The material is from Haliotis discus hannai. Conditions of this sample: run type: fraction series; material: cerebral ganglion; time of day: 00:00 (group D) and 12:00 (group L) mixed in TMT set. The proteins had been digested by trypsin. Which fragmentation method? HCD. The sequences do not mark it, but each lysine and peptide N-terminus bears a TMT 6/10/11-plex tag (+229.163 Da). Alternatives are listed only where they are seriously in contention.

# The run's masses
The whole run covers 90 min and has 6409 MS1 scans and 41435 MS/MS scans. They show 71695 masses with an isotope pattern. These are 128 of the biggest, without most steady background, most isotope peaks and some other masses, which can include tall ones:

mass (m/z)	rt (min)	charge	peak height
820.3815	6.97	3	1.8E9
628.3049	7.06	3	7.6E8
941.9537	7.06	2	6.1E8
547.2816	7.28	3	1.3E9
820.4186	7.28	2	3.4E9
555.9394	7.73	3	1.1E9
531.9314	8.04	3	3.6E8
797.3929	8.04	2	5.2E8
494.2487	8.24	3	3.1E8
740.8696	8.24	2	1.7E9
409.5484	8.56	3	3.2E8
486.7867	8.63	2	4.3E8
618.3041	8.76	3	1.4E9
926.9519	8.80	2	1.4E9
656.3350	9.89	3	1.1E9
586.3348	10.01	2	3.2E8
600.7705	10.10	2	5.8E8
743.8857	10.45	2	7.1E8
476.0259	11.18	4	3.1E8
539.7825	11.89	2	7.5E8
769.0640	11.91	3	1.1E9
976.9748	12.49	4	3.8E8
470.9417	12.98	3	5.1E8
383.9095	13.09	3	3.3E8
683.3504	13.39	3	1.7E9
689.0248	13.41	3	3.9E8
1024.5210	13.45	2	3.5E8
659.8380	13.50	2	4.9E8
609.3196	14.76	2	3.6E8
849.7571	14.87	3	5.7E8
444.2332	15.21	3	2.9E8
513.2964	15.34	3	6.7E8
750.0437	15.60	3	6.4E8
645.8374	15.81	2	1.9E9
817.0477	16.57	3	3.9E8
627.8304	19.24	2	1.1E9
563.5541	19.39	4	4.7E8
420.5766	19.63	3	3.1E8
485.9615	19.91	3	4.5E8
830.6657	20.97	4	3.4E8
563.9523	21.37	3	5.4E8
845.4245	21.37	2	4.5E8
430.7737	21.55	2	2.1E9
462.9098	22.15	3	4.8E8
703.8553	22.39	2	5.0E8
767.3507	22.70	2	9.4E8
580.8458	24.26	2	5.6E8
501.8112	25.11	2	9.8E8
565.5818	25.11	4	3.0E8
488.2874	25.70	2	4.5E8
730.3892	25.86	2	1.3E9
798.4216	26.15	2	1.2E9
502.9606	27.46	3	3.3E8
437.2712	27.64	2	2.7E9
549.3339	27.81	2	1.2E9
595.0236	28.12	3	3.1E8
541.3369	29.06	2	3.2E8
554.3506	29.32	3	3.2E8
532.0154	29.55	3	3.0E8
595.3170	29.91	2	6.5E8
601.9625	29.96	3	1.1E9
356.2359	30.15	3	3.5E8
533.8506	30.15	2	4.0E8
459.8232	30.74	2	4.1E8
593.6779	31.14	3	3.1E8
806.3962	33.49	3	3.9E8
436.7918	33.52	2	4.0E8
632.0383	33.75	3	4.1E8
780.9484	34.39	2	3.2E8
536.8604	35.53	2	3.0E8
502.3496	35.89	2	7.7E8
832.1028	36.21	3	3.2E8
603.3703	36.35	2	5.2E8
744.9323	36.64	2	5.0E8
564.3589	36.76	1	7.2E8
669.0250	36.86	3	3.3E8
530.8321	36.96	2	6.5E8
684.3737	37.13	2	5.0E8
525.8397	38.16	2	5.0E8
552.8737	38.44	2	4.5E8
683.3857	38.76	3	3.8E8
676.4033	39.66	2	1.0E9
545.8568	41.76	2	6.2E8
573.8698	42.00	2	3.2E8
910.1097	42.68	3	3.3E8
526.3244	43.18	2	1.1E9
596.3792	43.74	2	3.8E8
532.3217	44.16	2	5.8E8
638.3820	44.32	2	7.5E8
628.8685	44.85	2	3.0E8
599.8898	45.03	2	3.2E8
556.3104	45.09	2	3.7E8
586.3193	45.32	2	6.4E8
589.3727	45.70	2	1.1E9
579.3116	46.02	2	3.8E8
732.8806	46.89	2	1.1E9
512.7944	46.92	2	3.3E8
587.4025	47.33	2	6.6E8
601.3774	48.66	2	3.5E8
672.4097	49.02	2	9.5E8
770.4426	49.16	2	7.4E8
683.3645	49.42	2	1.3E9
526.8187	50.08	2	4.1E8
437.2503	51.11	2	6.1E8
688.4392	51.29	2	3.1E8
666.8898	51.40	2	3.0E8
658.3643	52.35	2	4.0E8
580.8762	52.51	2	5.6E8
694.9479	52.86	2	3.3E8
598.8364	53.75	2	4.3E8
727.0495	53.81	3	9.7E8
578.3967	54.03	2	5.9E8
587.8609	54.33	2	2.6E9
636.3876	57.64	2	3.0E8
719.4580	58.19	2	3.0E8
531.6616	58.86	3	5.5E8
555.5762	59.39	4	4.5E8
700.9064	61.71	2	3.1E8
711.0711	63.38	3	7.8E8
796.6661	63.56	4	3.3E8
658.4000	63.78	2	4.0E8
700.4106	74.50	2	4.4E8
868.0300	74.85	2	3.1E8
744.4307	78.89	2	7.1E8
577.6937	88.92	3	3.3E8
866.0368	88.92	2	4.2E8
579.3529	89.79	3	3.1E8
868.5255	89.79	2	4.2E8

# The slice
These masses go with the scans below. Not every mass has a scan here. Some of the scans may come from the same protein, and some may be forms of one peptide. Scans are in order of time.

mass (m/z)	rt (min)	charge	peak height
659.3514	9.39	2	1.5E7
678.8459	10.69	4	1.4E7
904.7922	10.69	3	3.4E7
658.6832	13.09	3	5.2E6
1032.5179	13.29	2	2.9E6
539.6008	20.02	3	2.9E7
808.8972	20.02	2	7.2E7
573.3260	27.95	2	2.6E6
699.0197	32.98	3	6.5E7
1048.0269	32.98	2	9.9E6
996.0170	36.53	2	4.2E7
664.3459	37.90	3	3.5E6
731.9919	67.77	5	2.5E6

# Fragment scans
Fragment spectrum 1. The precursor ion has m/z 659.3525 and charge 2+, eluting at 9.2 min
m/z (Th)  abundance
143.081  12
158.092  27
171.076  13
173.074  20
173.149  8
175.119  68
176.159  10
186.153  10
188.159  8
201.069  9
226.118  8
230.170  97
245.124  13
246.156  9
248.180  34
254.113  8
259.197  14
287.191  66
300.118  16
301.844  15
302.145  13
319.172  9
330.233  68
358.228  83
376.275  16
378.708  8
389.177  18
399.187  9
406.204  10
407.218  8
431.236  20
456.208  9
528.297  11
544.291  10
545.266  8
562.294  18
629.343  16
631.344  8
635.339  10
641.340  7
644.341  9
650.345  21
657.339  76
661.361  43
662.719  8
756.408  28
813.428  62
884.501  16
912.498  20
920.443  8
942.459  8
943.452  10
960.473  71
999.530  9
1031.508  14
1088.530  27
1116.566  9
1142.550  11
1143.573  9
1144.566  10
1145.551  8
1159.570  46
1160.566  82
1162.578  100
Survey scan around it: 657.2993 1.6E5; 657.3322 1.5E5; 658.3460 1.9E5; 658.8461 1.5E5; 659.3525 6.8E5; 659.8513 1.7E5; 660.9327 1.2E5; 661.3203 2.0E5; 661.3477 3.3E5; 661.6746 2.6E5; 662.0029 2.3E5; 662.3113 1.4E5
Proposed peptide: GAP[Oxidation]GEVGVSGSR (prob. 75%); alternatively something else (prob. 25%)
From: Type I collagen (A0A3G1ZIU1, Haliotis discus), if the peptide is right
Fragment matches:
143.08: internal P[Oxidation]G-CO
158.09: y1-NH3
171.08: internal P[Oxidation]G
175.12: y1
230.17: tag ion
245.12: y2-NH3
259.20: a1
287.19: b1
300.12: internal P[Oxidation]GE
302.15: y3-NH3
319.17: y3
330.23: a2
358.23: b2
389.18: y4-NH3
399.19: internal P[Oxidation]GEV
406.20: y4
456.21: internal P[Oxidation]GEVG
528.30: b4
545.27: y6-NH3
562.29: y6
629.34: a5
644.34: y7-NH3
650.35: parent-H2O^2
657.34: b5
661.36: y7
756.41: b6
813.43: b7
884.50: a8
912.50: b8
942.46: y10-H2O
943.45: y10-NH3
960.47: y10
999.53: b9
1031.51: y11
1143.57: b11

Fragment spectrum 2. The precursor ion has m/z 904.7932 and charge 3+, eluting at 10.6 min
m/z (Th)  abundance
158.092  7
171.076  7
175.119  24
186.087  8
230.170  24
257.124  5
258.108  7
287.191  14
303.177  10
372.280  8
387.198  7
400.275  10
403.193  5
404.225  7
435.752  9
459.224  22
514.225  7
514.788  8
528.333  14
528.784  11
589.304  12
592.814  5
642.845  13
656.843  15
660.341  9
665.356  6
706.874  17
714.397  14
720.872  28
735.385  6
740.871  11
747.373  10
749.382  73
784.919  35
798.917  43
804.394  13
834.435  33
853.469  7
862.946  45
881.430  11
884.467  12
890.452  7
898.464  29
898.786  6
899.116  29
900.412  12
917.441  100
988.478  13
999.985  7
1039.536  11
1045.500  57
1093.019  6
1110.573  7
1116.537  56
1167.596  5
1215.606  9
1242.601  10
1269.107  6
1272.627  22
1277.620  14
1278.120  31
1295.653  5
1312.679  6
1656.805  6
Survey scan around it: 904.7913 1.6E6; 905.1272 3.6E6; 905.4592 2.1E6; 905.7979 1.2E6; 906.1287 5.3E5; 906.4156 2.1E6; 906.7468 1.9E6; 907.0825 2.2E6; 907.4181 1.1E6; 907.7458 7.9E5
Proposed peptide: GLQGERGEAGQQGVAGAP[Oxidation]GSAGQTGAR (prob. 90%)
From: Type I collagen (A0A3G1ZIU1, Haliotis discus)
Fragment matches:
158.09: y1-NH3
171.08: internal P[Oxidation]G
175.12: y1
186.09: internal QG
230.17: tag ion
257.12: internal QQ
258.11: internal GEA
287.19: b1
303.18: y3
372.28: a2
387.20: y4-NH3
400.28: b2
404.23: y4
435.75: b6^2
459.22: y10^2
514.23: internal P[Oxidation]GSAGQ
528.33: b3
528.78: b8^2
589.30: y6
592.81: b10^2
656.84: b11^2
660.34: y7
714.40: b5
720.87: b12^2
740.87: b13-NH3^2
747.37: y8
749.38: b13^2
798.92: b14^2
804.39: y9
834.44: b15^2
853.47: b6-NH3
862.95: b16^2
898.46: b17^2
898.79: parent-H2O^3
899.12: parent-NH3^3
900.41: y10-NH3
917.44: y10
988.48: y11
999.99: y22^2
1039.54: b8-NH3
1045.50: y12
1093.02: y24^2
1110.57: b9-NH3
1116.54: y13
1167.60: b10-NH3
1215.61: y14
1272.63: y15
1295.65: b11-NH3
1312.68: b11
1656.81: y19

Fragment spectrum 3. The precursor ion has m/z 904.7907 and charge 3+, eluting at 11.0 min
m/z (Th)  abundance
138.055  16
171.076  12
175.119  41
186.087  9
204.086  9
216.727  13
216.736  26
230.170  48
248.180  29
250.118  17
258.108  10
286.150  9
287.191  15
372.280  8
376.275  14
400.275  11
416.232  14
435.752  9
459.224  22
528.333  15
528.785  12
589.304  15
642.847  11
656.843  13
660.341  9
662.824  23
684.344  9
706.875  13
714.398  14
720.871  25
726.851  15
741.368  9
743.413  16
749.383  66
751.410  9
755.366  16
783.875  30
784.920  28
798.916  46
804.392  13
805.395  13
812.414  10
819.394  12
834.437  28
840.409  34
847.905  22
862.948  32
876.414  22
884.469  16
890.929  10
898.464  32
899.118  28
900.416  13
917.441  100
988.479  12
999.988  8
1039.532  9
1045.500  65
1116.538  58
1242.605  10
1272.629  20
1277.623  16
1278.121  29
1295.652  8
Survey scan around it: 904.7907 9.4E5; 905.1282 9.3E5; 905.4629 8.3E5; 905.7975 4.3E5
Same precursor as scan 2 and at about the same time. The peaks in common include that scan's y9, y10, y10^2, y11, y12, y13, y15 and y22^2.
Proposed peptide: GLQGERGEAGQQGVAGAP[Oxidation]GSAGQTGAR (prob. 90%)
From: Type I collagen (A0A3G1ZIU1, Haliotis discus)
Fragment matches:
171.08: internal P[Oxidation]G
175.12: y1
186.09: internal QG
230.17: tag ion
258.11: internal GEA
286.15: y3-NH3
287.19: b1
372.28: a2
400.28: b2
435.75: b6^2
459.22: y10^2
528.33: b3
528.79: b8^2
589.30: y6
656.84: b11^2
660.34: y7
714.40: b5
720.87: b12^2
749.38: b13^2
798.92: b14^2
804.39: y9
805.40: y9 M+1
834.44: b15^2
862.95: b16^2
898.46: b17^2
899.12: parent-NH3^3
900.42: y10-NH3
917.44: y10
988.48: y11
999.99: y22^2
1039.53: b8-NH3
1045.50: y12
1116.54: y13
1272.63: y15
1295.65: b11-NH3

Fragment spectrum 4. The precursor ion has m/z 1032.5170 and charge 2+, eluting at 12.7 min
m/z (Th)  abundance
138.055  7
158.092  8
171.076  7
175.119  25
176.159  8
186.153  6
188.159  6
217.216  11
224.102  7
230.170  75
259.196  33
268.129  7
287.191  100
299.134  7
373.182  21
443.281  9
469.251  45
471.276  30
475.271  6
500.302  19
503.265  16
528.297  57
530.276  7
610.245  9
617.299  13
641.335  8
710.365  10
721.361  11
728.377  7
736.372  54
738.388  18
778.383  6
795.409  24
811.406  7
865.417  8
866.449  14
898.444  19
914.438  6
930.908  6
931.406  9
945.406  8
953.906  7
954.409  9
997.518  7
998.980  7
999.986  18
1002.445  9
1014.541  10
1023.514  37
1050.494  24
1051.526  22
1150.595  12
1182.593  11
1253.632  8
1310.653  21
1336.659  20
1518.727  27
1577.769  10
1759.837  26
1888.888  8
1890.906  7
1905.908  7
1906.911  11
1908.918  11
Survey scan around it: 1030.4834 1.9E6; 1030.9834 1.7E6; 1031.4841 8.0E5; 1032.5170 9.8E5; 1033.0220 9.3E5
Proposed peptide: none found

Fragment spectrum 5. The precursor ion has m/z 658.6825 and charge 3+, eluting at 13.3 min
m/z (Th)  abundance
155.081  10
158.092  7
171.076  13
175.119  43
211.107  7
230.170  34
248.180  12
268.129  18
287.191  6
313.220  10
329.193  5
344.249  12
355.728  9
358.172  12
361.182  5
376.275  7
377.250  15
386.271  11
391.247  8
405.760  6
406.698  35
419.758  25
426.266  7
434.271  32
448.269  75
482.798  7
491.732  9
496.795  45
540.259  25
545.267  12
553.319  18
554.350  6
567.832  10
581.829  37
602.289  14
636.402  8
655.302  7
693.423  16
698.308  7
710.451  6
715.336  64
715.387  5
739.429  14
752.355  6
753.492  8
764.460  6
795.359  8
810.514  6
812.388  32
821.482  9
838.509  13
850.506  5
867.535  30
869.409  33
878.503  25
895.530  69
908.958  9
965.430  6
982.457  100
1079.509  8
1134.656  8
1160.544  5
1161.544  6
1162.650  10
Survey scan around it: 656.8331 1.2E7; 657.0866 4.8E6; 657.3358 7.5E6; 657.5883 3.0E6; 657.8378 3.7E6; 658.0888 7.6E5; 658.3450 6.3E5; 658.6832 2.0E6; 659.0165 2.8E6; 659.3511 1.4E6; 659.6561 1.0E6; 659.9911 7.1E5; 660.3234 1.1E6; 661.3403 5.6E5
Proposed peptide: RGPLGAGGPP[Oxidation]GPP[Oxidation]GPSGER (prob. 90%)
From: Type I collagen (A0A3G1ZIU1, Haliotis discus)
Fragment matches:
155.08: internal GP
158.09: y1-NH3
171.08: internal P[Oxidation]G
175.12: y1
211.11: internal PP[Oxidation]
230.17: tag ion
268.13: internal GPP[Oxidation]
355.73: b5^2
358.17: y7^2
361.18: y3
386.27: b1
391.25: b6^2
406.70: y8^2
419.76: b7^2
426.27: b2-NH3
448.27: b8^2
491.73: y10^2
496.80: b9^2
540.26: y11^2
545.27: y5
553.32: b10^2
581.83: b11^2
602.29: y6
636.40: b4-NH3
693.42: b5-NH3
698.31: y7-NH3
710.45: b5
715.34: y7
715.39: b14^2
764.46: b6-NH3
795.36: y8-NH3
810.51: a7
812.39: y8
821.48: b7-NH3
838.51: b7
867.54: a8
869.41: y9
878.50: b8-NH3
895.53: b8
965.43: y10-NH3
982.46: y10
1079.51: y11
1134.66: a11
1162.65: b11

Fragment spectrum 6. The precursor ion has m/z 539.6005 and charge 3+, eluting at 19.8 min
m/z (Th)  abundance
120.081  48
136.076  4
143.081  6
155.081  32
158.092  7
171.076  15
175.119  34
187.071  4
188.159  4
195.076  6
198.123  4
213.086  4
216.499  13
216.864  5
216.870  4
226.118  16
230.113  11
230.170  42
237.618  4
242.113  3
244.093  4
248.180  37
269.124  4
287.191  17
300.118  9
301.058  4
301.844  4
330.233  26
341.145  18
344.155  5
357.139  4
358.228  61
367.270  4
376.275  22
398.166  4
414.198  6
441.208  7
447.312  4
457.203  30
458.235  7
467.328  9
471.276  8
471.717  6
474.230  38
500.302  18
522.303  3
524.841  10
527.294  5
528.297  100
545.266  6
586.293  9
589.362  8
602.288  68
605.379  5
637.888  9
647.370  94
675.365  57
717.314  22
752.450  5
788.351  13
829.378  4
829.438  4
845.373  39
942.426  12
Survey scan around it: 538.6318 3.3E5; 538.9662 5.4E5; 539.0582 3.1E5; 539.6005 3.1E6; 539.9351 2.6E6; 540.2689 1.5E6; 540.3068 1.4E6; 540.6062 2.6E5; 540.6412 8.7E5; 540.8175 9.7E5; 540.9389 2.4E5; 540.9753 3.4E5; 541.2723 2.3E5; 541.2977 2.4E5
Proposed peptide: GAP[Oxidation]GFPGADGAP[Oxidation]GER (prob. 75%); alternatively something else (prob. 25%)
From: Type I collagen (A0A3G1ZIU1, Haliotis discus), if the peptide is right
Fragment matches:
120.08: imm. F
143.08: internal P[Oxidation]G-CO
155.08: internal PG
158.09: y1-NH3
171.08: internal P[Oxidation]G
175.12: y1
187.07: internal AD
226.12: internal PGA
230.17: tag ion
237.62: y4^2
242.11: internal AP[Oxidation]G
244.09: internal GAD
287.19: b1
300.12: internal P[Oxidation]GE
330.23: a2
341.15: internal PGAD
344.16: y3-NH3
357.14: internal DGAP[Oxidation]
358.23: b2
398.17: internal PGADG
457.20: y4-NH3
471.28: b3
471.72: y10^2
474.23: y4
500.30: a4
528.30: b4
545.27: y5
602.29: y6
647.37: a5
675.37: b5
717.31: y7
788.35: y8
829.44: b7
845.37: y9
942.43: y10

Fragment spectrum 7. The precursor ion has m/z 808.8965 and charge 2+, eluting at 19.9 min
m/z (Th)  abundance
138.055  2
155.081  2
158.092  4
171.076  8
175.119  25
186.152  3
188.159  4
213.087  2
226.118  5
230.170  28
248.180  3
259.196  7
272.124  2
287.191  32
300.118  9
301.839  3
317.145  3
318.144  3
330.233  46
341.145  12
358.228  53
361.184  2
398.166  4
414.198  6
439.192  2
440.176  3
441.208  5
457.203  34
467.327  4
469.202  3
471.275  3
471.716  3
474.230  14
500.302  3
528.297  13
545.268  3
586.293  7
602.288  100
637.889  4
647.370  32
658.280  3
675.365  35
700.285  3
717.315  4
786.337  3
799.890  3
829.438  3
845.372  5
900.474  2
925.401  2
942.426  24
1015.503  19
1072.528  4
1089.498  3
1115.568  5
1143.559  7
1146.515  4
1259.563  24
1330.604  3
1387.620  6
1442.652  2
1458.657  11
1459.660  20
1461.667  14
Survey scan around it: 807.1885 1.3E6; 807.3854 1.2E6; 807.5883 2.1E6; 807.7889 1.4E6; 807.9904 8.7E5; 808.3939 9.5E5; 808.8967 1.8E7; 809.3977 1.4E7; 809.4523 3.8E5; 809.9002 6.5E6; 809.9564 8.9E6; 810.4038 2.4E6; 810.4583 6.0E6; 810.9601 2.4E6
Proposed peptide: GAP[Oxidation]GFPGADGAP[Oxidation]GER (prob. 90%)
From: Type I collagen (A0A3G1ZIU1, Haliotis discus)
Fragment matches:
155.08: internal PG
158.09: y1-NH3
171.08: internal P[Oxidation]G
175.12: y1
226.12: internal PGA
230.17: tag ion
259.20: a1
287.19: b1
300.12: internal P[Oxidation]GE
318.14: internal P[Oxidation]GF
330.23: a2
341.15: internal PGAD
358.23: b2
361.18: y3
398.17: internal PGADG
457.20: y4-NH3
469.20: internal PGADGA
471.28: b3
471.72: y10^2
474.23: y4
500.30: a4
528.30: b4
545.27: y5
602.29: y6
647.37: a5
675.37: b5
700.29: y7-NH3
717.32: y7
799.89: parent-H2O^2
829.44: b7
845.37: y9
900.47: b8
925.40: y10-NH3
942.43: y10
1015.50: b9
1072.53: b10
1089.50: y11
1115.57: a11
1143.56: b11
1146.52: y12
1259.56: y13
1330.60: y14

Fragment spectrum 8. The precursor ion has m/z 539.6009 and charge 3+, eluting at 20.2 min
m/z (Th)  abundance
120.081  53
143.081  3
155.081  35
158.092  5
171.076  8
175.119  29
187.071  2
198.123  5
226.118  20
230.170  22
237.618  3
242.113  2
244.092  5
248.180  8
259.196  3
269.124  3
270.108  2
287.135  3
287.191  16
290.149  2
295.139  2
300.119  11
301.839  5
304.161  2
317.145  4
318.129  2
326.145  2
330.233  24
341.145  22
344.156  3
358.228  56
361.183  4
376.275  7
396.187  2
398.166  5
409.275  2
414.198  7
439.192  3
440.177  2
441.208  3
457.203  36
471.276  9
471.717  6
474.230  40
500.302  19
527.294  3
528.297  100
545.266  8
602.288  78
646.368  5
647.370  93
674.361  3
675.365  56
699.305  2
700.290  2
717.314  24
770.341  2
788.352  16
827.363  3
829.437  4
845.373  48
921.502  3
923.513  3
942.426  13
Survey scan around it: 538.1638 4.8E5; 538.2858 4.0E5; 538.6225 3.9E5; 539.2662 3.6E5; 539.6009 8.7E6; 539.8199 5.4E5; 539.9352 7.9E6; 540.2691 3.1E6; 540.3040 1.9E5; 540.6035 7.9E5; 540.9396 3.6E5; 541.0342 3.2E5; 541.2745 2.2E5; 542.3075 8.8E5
Same neutral mass as scan 7, in a different charge state and at about the same time. Recurring here: scan 7's y3, y4, y5, y6, y7, y9, y10 and y10^2.
Proposed peptide: GAP[Oxidation]GFPGADGAP[Oxidation]GER (prob. 90%)
From: Type I collagen (A0A3G1ZIU1, Haliotis discus)
Fragment matches:
120.08: imm. F
143.08: internal P[Oxidation]G-CO
155.08: internal PG
158.09: y1-NH3
171.08: internal P[Oxidation]G
175.12: y1
187.07: internal AD
226.12: internal PGA
230.17: tag ion
237.62: y4^2
242.11: internal AP[Oxidation]G
244.09: internal GAD
259.20: a1
287.14: y2-NH3
287.19: b1
300.12: internal P[Oxidation]GE
304.16: y2
330.23: a2
341.15: internal PGAD
344.16: y3-NH3
358.23: b2
361.18: y3
398.17: internal PGADG
457.20: y4-NH3
471.28: b3
471.72: y10^2
474.23: y4
500.30: a4
528.30: b4
545.27: y5
602.29: y6
647.37: a5
675.37: b5
699.31: y7-H2O
700.29: y7-NH3
717.31: y7
770.34: y8-H2O
788.35: y8
827.36: y9-H2O
829.44: b7
845.37: y9
942.43: y10

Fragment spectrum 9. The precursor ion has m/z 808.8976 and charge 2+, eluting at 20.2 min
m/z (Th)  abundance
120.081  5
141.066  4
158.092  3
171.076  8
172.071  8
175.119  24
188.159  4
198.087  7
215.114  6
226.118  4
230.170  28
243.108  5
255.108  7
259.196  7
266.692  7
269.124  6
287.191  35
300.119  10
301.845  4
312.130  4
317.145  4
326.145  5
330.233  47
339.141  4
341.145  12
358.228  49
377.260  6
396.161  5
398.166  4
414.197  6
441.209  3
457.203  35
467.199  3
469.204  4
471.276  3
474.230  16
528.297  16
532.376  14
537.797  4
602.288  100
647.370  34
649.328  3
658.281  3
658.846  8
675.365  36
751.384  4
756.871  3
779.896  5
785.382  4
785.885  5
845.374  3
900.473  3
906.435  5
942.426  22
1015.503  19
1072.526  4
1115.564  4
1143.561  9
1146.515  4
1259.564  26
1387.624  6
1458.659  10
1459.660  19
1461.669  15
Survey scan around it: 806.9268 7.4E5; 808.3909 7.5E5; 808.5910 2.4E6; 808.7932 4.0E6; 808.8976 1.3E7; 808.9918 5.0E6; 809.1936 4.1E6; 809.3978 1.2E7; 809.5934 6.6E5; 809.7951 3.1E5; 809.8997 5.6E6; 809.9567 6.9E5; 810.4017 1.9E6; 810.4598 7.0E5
The same neutral mass as scan 8, in a different charge state and at about the same time. Shared peaks include scan 8's b3, b4, b5, y1, y4, y6, y9 and y10.
Proposed peptide: GAP[Oxidation]GFPGADGAP[Oxidation]GER (prob. 75%); alternatively something else (prob. 25%)
From: Type I collagen (A0A3G1ZIU1, Haliotis discus), if the peptide is right
Fragment matches:
120.08: imm. F
158.09: y1-NH3
171.08: internal P[Oxidation]G
175.12: y1
226.12: internal PGA
230.17: tag ion
259.20: a1
287.19: b1
300.12: internal P[Oxidation]GE
330.23: a2
341.15: internal PGAD
358.23: b2
398.17: internal PGADG
457.20: y4-NH3
469.20: internal PGADGA
471.28: b3
474.23: y4
528.30: b4
602.29: y6
647.37: a5
675.37: b5
845.37: y9
900.47: b8
942.43: y10
1015.50: b9
1072.53: b10
1115.56: a11
1143.56: b11
1146.52: y12
1259.56: y13

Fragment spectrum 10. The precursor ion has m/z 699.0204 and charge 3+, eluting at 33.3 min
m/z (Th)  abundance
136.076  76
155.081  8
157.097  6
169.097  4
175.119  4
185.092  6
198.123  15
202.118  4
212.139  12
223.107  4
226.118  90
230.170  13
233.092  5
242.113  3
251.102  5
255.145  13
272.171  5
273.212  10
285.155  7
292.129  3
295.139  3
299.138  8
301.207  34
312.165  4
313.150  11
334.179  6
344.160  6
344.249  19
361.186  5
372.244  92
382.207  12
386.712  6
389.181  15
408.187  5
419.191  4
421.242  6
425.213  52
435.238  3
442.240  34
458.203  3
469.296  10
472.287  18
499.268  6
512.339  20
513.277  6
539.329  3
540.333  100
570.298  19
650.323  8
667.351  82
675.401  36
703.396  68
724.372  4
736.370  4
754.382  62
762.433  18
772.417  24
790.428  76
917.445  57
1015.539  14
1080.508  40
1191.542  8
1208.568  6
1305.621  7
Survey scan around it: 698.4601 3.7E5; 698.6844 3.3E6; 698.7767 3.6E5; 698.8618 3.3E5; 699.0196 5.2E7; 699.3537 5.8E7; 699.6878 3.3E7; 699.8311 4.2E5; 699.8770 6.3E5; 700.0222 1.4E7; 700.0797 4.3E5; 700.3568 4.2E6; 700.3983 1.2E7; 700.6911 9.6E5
Proposed peptide: AAPAYSPQYYSPGAP[Oxidation]GPR (prob. 75%); alternatively something else (prob. 25%)
From: Type I collagen (A0A3G1ZIU1, Haliotis discus), if the peptide is right
Fragment matches:
136.08: imm. Y
155.08: internal PG
157.10: internal SP-CO
169.10: internal AP
175.12: y1
185.09: internal SP
198.12: internal PQ-CO
223.11: internal YS-CO
226.12: internal PQ
230.17: tag ion
233.09: internal YS-H2O
242.11: internal SPG
251.10: internal YS
255.15: y2-NH3
272.17: y2
273.21: a1
292.13: internal QY
295.14: internal SPQ-H2O
301.21: b1
312.17: y3-NH3
313.15: internal SPQ
334.18: y7^2
344.25: a2
372.24: b2
389.18: internal PQY
419.19: internal PAYS
425.21: y4-NH3
442.24: y4
469.30: b3
512.34: a4
513.28: y5
540.33: b4
570.30: y6
650.32: y7-NH3
667.35: y7
675.40: a5
703.40: b5
736.37: y8-H2O
754.38: y8
762.43: a6
772.42: b6-H2O
790.43: b6
917.45: y9
1015.54: b8
1080.51: y10
1191.54: y11-NH3
1208.57: y11
1305.62: y12

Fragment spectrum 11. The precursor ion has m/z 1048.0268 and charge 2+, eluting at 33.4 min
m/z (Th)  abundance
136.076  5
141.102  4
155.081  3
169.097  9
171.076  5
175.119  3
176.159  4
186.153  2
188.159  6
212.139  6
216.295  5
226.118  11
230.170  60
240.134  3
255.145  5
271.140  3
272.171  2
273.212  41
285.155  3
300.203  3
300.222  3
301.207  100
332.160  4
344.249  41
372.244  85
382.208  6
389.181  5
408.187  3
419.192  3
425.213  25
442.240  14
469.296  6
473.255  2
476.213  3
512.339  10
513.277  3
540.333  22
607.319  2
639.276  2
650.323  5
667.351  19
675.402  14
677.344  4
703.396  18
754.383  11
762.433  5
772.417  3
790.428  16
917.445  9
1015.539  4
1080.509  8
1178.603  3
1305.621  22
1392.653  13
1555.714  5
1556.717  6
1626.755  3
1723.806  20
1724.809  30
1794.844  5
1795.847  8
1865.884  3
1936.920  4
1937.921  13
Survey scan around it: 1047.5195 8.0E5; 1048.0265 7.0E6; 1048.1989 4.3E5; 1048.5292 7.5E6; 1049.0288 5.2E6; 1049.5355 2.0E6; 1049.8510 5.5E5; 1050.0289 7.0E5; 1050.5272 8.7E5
Proposed peptide: AAPAYSPQYYSPGAP[Oxidation]GPR (prob. 75%); alternatively something else (prob. 25%)
From: Type I collagen (A0A3G1ZIU1, Haliotis discus), if the peptide is right
Fragment matches:
136.08: imm. Y
141.10: internal AP-CO
155.08: internal PG
169.10: internal AP
171.08: internal P[Oxidation]G
175.12: y1
226.12: internal PQ
230.17: tag ion
240.13: internal APA
255.15: y2-NH3
272.17: y2
273.21: a1
301.21: b1
332.16: internal PAY
344.25: a2
372.24: b2
389.18: internal PQY
419.19: internal PAYS
425.21: y4-NH3
442.24: y4
469.30: b3
476.21: internal YSPQ
512.34: a4
513.28: y5
540.33: b4
639.28: internal PQYYS
650.32: y7-NH3
667.35: y7
675.40: a5
703.40: b5
754.38: y8
762.43: a6
772.42: b6-H2O
790.43: b6
917.45: y9
1015.54: b8
1080.51: y10
1178.60: b9
1305.62: y12
1392.65: y13
1555.71: y14
1556.72: y14 M+1
1626.76: y15
1723.81: y16
1724.81: y16 M+1
1794.84: y17
1795.85: y17 M+1

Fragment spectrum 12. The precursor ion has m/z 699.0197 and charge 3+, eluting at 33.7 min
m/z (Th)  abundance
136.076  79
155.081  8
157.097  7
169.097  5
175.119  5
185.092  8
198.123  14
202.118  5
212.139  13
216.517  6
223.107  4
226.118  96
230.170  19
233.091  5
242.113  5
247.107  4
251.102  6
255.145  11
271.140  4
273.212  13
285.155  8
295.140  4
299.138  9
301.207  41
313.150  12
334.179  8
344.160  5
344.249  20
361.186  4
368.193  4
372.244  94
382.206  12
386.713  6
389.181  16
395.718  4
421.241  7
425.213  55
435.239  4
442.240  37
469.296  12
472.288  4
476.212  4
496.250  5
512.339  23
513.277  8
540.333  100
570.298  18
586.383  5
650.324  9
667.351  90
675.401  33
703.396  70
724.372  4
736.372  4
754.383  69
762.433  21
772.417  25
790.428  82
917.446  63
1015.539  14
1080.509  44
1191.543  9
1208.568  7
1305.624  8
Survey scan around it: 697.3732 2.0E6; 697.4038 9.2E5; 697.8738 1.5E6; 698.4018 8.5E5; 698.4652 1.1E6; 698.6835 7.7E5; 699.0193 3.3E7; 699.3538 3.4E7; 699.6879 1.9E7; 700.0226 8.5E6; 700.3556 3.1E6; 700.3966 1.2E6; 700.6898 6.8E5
Proposed peptide: AAPAYSPQYYSPGAP[Oxidation]GPR (prob. 70%); alternatively something else (prob. 30%)
From: Type I collagen (A0A3G1ZIU1, Haliotis discus), if the peptide is right
Fragment matches:
136.08: imm. Y
155.08: internal PG
157.10: internal SP-CO
169.10: internal AP
175.12: y1
185.09: internal SP
198.12: internal PQ-CO
223.11: internal YS-CO
226.12: internal PQ
230.17: tag ion
233.09: internal YS-H2O
242.11: internal SPG
251.10: internal YS
255.15: y2-NH3
273.21: a1
295.14: internal SPQ-H2O
301.21: b1
313.15: internal SPQ
334.18: y7^2
344.25: a2
372.24: b2
389.18: internal PQY
425.21: y4-NH3
442.24: y4
469.30: b3
476.21: internal YSPQ
496.25: y5-NH3
512.34: a4
513.28: y5
540.33: b4
570.30: y6
650.32: y7-NH3
667.35: y7
675.40: a5
703.40: b5
736.37: y8-H2O
754.38: y8
762.43: a6
772.42: b6-H2O
790.43: b6
917.45: y9
1015.54: b8
1080.51: y10
1191.54: y11-NH3
1208.57: y11
1305.62: y12

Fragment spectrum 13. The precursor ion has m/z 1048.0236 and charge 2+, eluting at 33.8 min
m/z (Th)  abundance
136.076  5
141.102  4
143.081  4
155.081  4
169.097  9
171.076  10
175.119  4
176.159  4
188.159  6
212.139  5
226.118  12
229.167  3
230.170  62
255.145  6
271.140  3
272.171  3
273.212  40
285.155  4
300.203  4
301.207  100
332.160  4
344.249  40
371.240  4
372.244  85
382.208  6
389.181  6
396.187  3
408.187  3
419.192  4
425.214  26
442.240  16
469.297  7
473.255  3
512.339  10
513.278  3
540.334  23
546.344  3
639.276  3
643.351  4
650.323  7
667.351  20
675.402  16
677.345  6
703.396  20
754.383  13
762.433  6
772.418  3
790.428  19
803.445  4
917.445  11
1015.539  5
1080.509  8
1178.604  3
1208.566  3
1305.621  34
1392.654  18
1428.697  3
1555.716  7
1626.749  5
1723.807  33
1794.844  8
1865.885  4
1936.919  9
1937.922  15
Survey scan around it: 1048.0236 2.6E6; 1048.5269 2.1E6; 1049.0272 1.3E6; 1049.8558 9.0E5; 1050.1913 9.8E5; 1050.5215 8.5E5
Proposed peptide: AAPAYSPQYYSPGAP[Oxidation]GPR (prob. 75%); alternatively something else (prob. 25%)
From: Type I collagen (A0A3G1ZIU1, Haliotis discus), if the peptide is right
Fragment matches:
136.08: imm. Y
141.10: internal AP-CO
143.08: internal P[Oxidation]G-CO
155.08: internal PG
169.10: internal AP
171.08: internal P[Oxidation]G
175.12: y1
226.12: internal PQ
230.17: tag ion
255.15: y2-NH3
272.17: y2
273.21: a1
301.21: b1
332.16: internal PAY
344.25: a2
372.24: b2
389.18: internal PQY
396.19: internal PGAP[Oxidation]G
419.19: internal PAYS
425.21: y4-NH3
442.24: y4
469.30: b3
512.34: a4
513.28: y5
540.33: b4
639.28: internal PQYYS
650.32: y7-NH3
667.35: y7
675.40: a5
703.40: b5
754.38: y8
762.43: a6
772.42: b6-H2O
790.43: b6
917.45: y9
1015.54: b8
1080.51: y10
1178.60: b9
1208.57: y11
1305.62: y12
1392.65: y13
1428.70: b11
1555.72: y14
1626.75: y15
1723.81: y16
1794.84: y17

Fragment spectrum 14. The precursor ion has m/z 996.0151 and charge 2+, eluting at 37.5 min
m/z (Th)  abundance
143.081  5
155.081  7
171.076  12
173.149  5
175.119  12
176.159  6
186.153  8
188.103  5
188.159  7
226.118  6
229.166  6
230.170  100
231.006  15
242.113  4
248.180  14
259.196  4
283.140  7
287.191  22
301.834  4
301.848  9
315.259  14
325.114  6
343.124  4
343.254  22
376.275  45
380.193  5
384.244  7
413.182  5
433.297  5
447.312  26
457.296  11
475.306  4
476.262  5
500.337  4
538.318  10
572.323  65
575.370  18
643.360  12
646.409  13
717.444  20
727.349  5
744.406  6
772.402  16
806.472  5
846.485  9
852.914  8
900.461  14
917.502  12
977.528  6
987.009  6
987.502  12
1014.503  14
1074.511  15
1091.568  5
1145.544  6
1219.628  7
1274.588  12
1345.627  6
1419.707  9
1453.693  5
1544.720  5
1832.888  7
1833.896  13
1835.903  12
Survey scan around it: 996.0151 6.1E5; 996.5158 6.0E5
Proposed peptide: GPPGPPGQPGPQGFQGMR (prob. 60%); alternatively something else (prob. 40%)
From: Type I collagen (A0A3G1ZIU1, Haliotis discus), if the peptide is right
Fragment matches:
175.12: y1
230.17: tag ion
259.20: a1
287.19: b1
384.24: b2
538.32: b4
727.35: y14^2
852.91: y17^2
917.50: b8
987.01: parent-H2O^2
987.50: parent-NH3^2
1074.51: y10
1453.69: y14

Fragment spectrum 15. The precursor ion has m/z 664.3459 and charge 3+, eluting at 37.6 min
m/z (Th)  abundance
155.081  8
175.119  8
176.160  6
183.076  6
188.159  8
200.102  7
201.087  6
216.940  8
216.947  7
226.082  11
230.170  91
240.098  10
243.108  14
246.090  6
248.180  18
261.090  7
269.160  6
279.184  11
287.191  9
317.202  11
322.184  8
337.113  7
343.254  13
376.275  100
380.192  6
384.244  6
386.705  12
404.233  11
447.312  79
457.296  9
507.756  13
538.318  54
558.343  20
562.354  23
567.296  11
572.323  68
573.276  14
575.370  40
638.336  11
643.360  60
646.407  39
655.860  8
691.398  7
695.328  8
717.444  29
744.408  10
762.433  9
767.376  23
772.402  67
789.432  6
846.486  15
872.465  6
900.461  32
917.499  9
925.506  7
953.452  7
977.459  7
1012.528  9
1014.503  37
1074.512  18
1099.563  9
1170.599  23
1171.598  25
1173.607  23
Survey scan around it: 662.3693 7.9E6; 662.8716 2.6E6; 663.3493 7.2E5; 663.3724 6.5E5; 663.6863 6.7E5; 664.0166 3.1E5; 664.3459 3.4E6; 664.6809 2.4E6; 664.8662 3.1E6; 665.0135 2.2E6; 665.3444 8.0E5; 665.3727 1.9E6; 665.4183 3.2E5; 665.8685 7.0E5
Proposed peptide: GPPGPPGQPGPQGFQGMR (prob. 80%); alternatively something else (prob. 20%)
From: Type I collagen (A0A3G1ZIU1, Haliotis discus), if the peptide is right
Fragment matches:
175.12: y1
230.17: tag ion
287.19: b1
384.24: b2
538.32: b4
695.33: y6
917.50: b8
977.46: y9
1074.51: y10

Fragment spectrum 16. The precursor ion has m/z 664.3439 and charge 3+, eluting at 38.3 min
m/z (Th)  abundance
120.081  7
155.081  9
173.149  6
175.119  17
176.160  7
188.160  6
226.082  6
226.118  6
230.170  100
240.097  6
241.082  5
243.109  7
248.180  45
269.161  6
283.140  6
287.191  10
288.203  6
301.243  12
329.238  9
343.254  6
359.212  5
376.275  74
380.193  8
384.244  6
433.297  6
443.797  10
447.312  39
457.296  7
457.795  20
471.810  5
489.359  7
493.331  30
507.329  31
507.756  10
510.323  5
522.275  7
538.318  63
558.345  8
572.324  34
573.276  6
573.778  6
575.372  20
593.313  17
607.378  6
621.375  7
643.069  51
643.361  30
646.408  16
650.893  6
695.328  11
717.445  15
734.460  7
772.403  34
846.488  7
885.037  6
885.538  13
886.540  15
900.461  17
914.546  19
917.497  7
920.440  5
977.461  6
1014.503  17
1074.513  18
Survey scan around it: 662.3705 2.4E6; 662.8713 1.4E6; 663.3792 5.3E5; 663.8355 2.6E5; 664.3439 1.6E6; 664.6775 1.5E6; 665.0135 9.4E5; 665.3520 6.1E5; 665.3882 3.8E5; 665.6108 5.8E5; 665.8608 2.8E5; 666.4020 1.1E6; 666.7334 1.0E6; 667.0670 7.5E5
Proposed peptide: GPPGPPGQPGPQGFQGMR (prob. 90%)
From: Type I collagen (A0A3G1ZIU1, Haliotis discus)
Fragment matches:
120.08: imm. F
175.12: y1
230.17: tag ion
287.19: b1
384.24: b2
510.32: a4
538.32: b4
695.33: y6
917.50: b8
920.44: y8
977.46: y9
1074.51: y10

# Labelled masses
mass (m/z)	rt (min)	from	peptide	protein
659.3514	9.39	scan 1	GAP[Oxidation]GEVGVSGSR (uncertain)	Type I collagen (A0A3G1ZIU1), if the peptide is right
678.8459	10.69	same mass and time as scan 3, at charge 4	GLQGERGEAGQQGVAGAP[Oxidation]GSAGQTGAR	Type I collagen (A0A3G1ZIU1)
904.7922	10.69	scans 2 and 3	GLQGERGEAGQQGVAGAP[Oxidation]GSAGQTGAR	Type I collagen (A0A3G1ZIU1)
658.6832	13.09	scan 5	RGPLGAGGPP[Oxidation]GPP[Oxidation]GPSGER	Type I collagen (A0A3G1ZIU1)
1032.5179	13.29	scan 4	no label	-
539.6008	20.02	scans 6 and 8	GAP[Oxidation]GFPGADGAP[Oxidation]GER	Type I collagen (A0A3G1ZIU1)
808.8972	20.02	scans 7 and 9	GAP[Oxidation]GFPGADGAP[Oxidation]GER	Type I collagen (A0A3G1ZIU1)
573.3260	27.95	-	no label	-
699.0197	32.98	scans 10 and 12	AAPAYSPQYYSPGAP[Oxidation]GPR (uncertain)	Type I collagen (A0A3G1ZIU1), if the peptide is right
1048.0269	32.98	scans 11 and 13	AAPAYSPQYYSPGAP[Oxidation]GPR (uncertain)	Type I collagen (A0A3G1ZIU1), if the peptide is right
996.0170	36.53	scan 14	GPPGPPGQPGPQGFQGMR (uncertain)	Type I collagen (A0A3G1ZIU1), if the peptide is right
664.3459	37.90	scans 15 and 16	GPPGPPGQPGPQGFQGMR	Type I collagen (A0A3G1ZIU1)
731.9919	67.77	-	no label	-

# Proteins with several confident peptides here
- Scans 2, 3, 5, 7, 8 and 16: 4 peptides of Type I collagen (A0A3G1ZIU1, Haliotis discus). These scans cover residues 124-141, 405-423 and 448-489 of its 1378 residues. Scans 1, 6, 9, 10, 11, 12, 13, 14 and 15 may belong here too.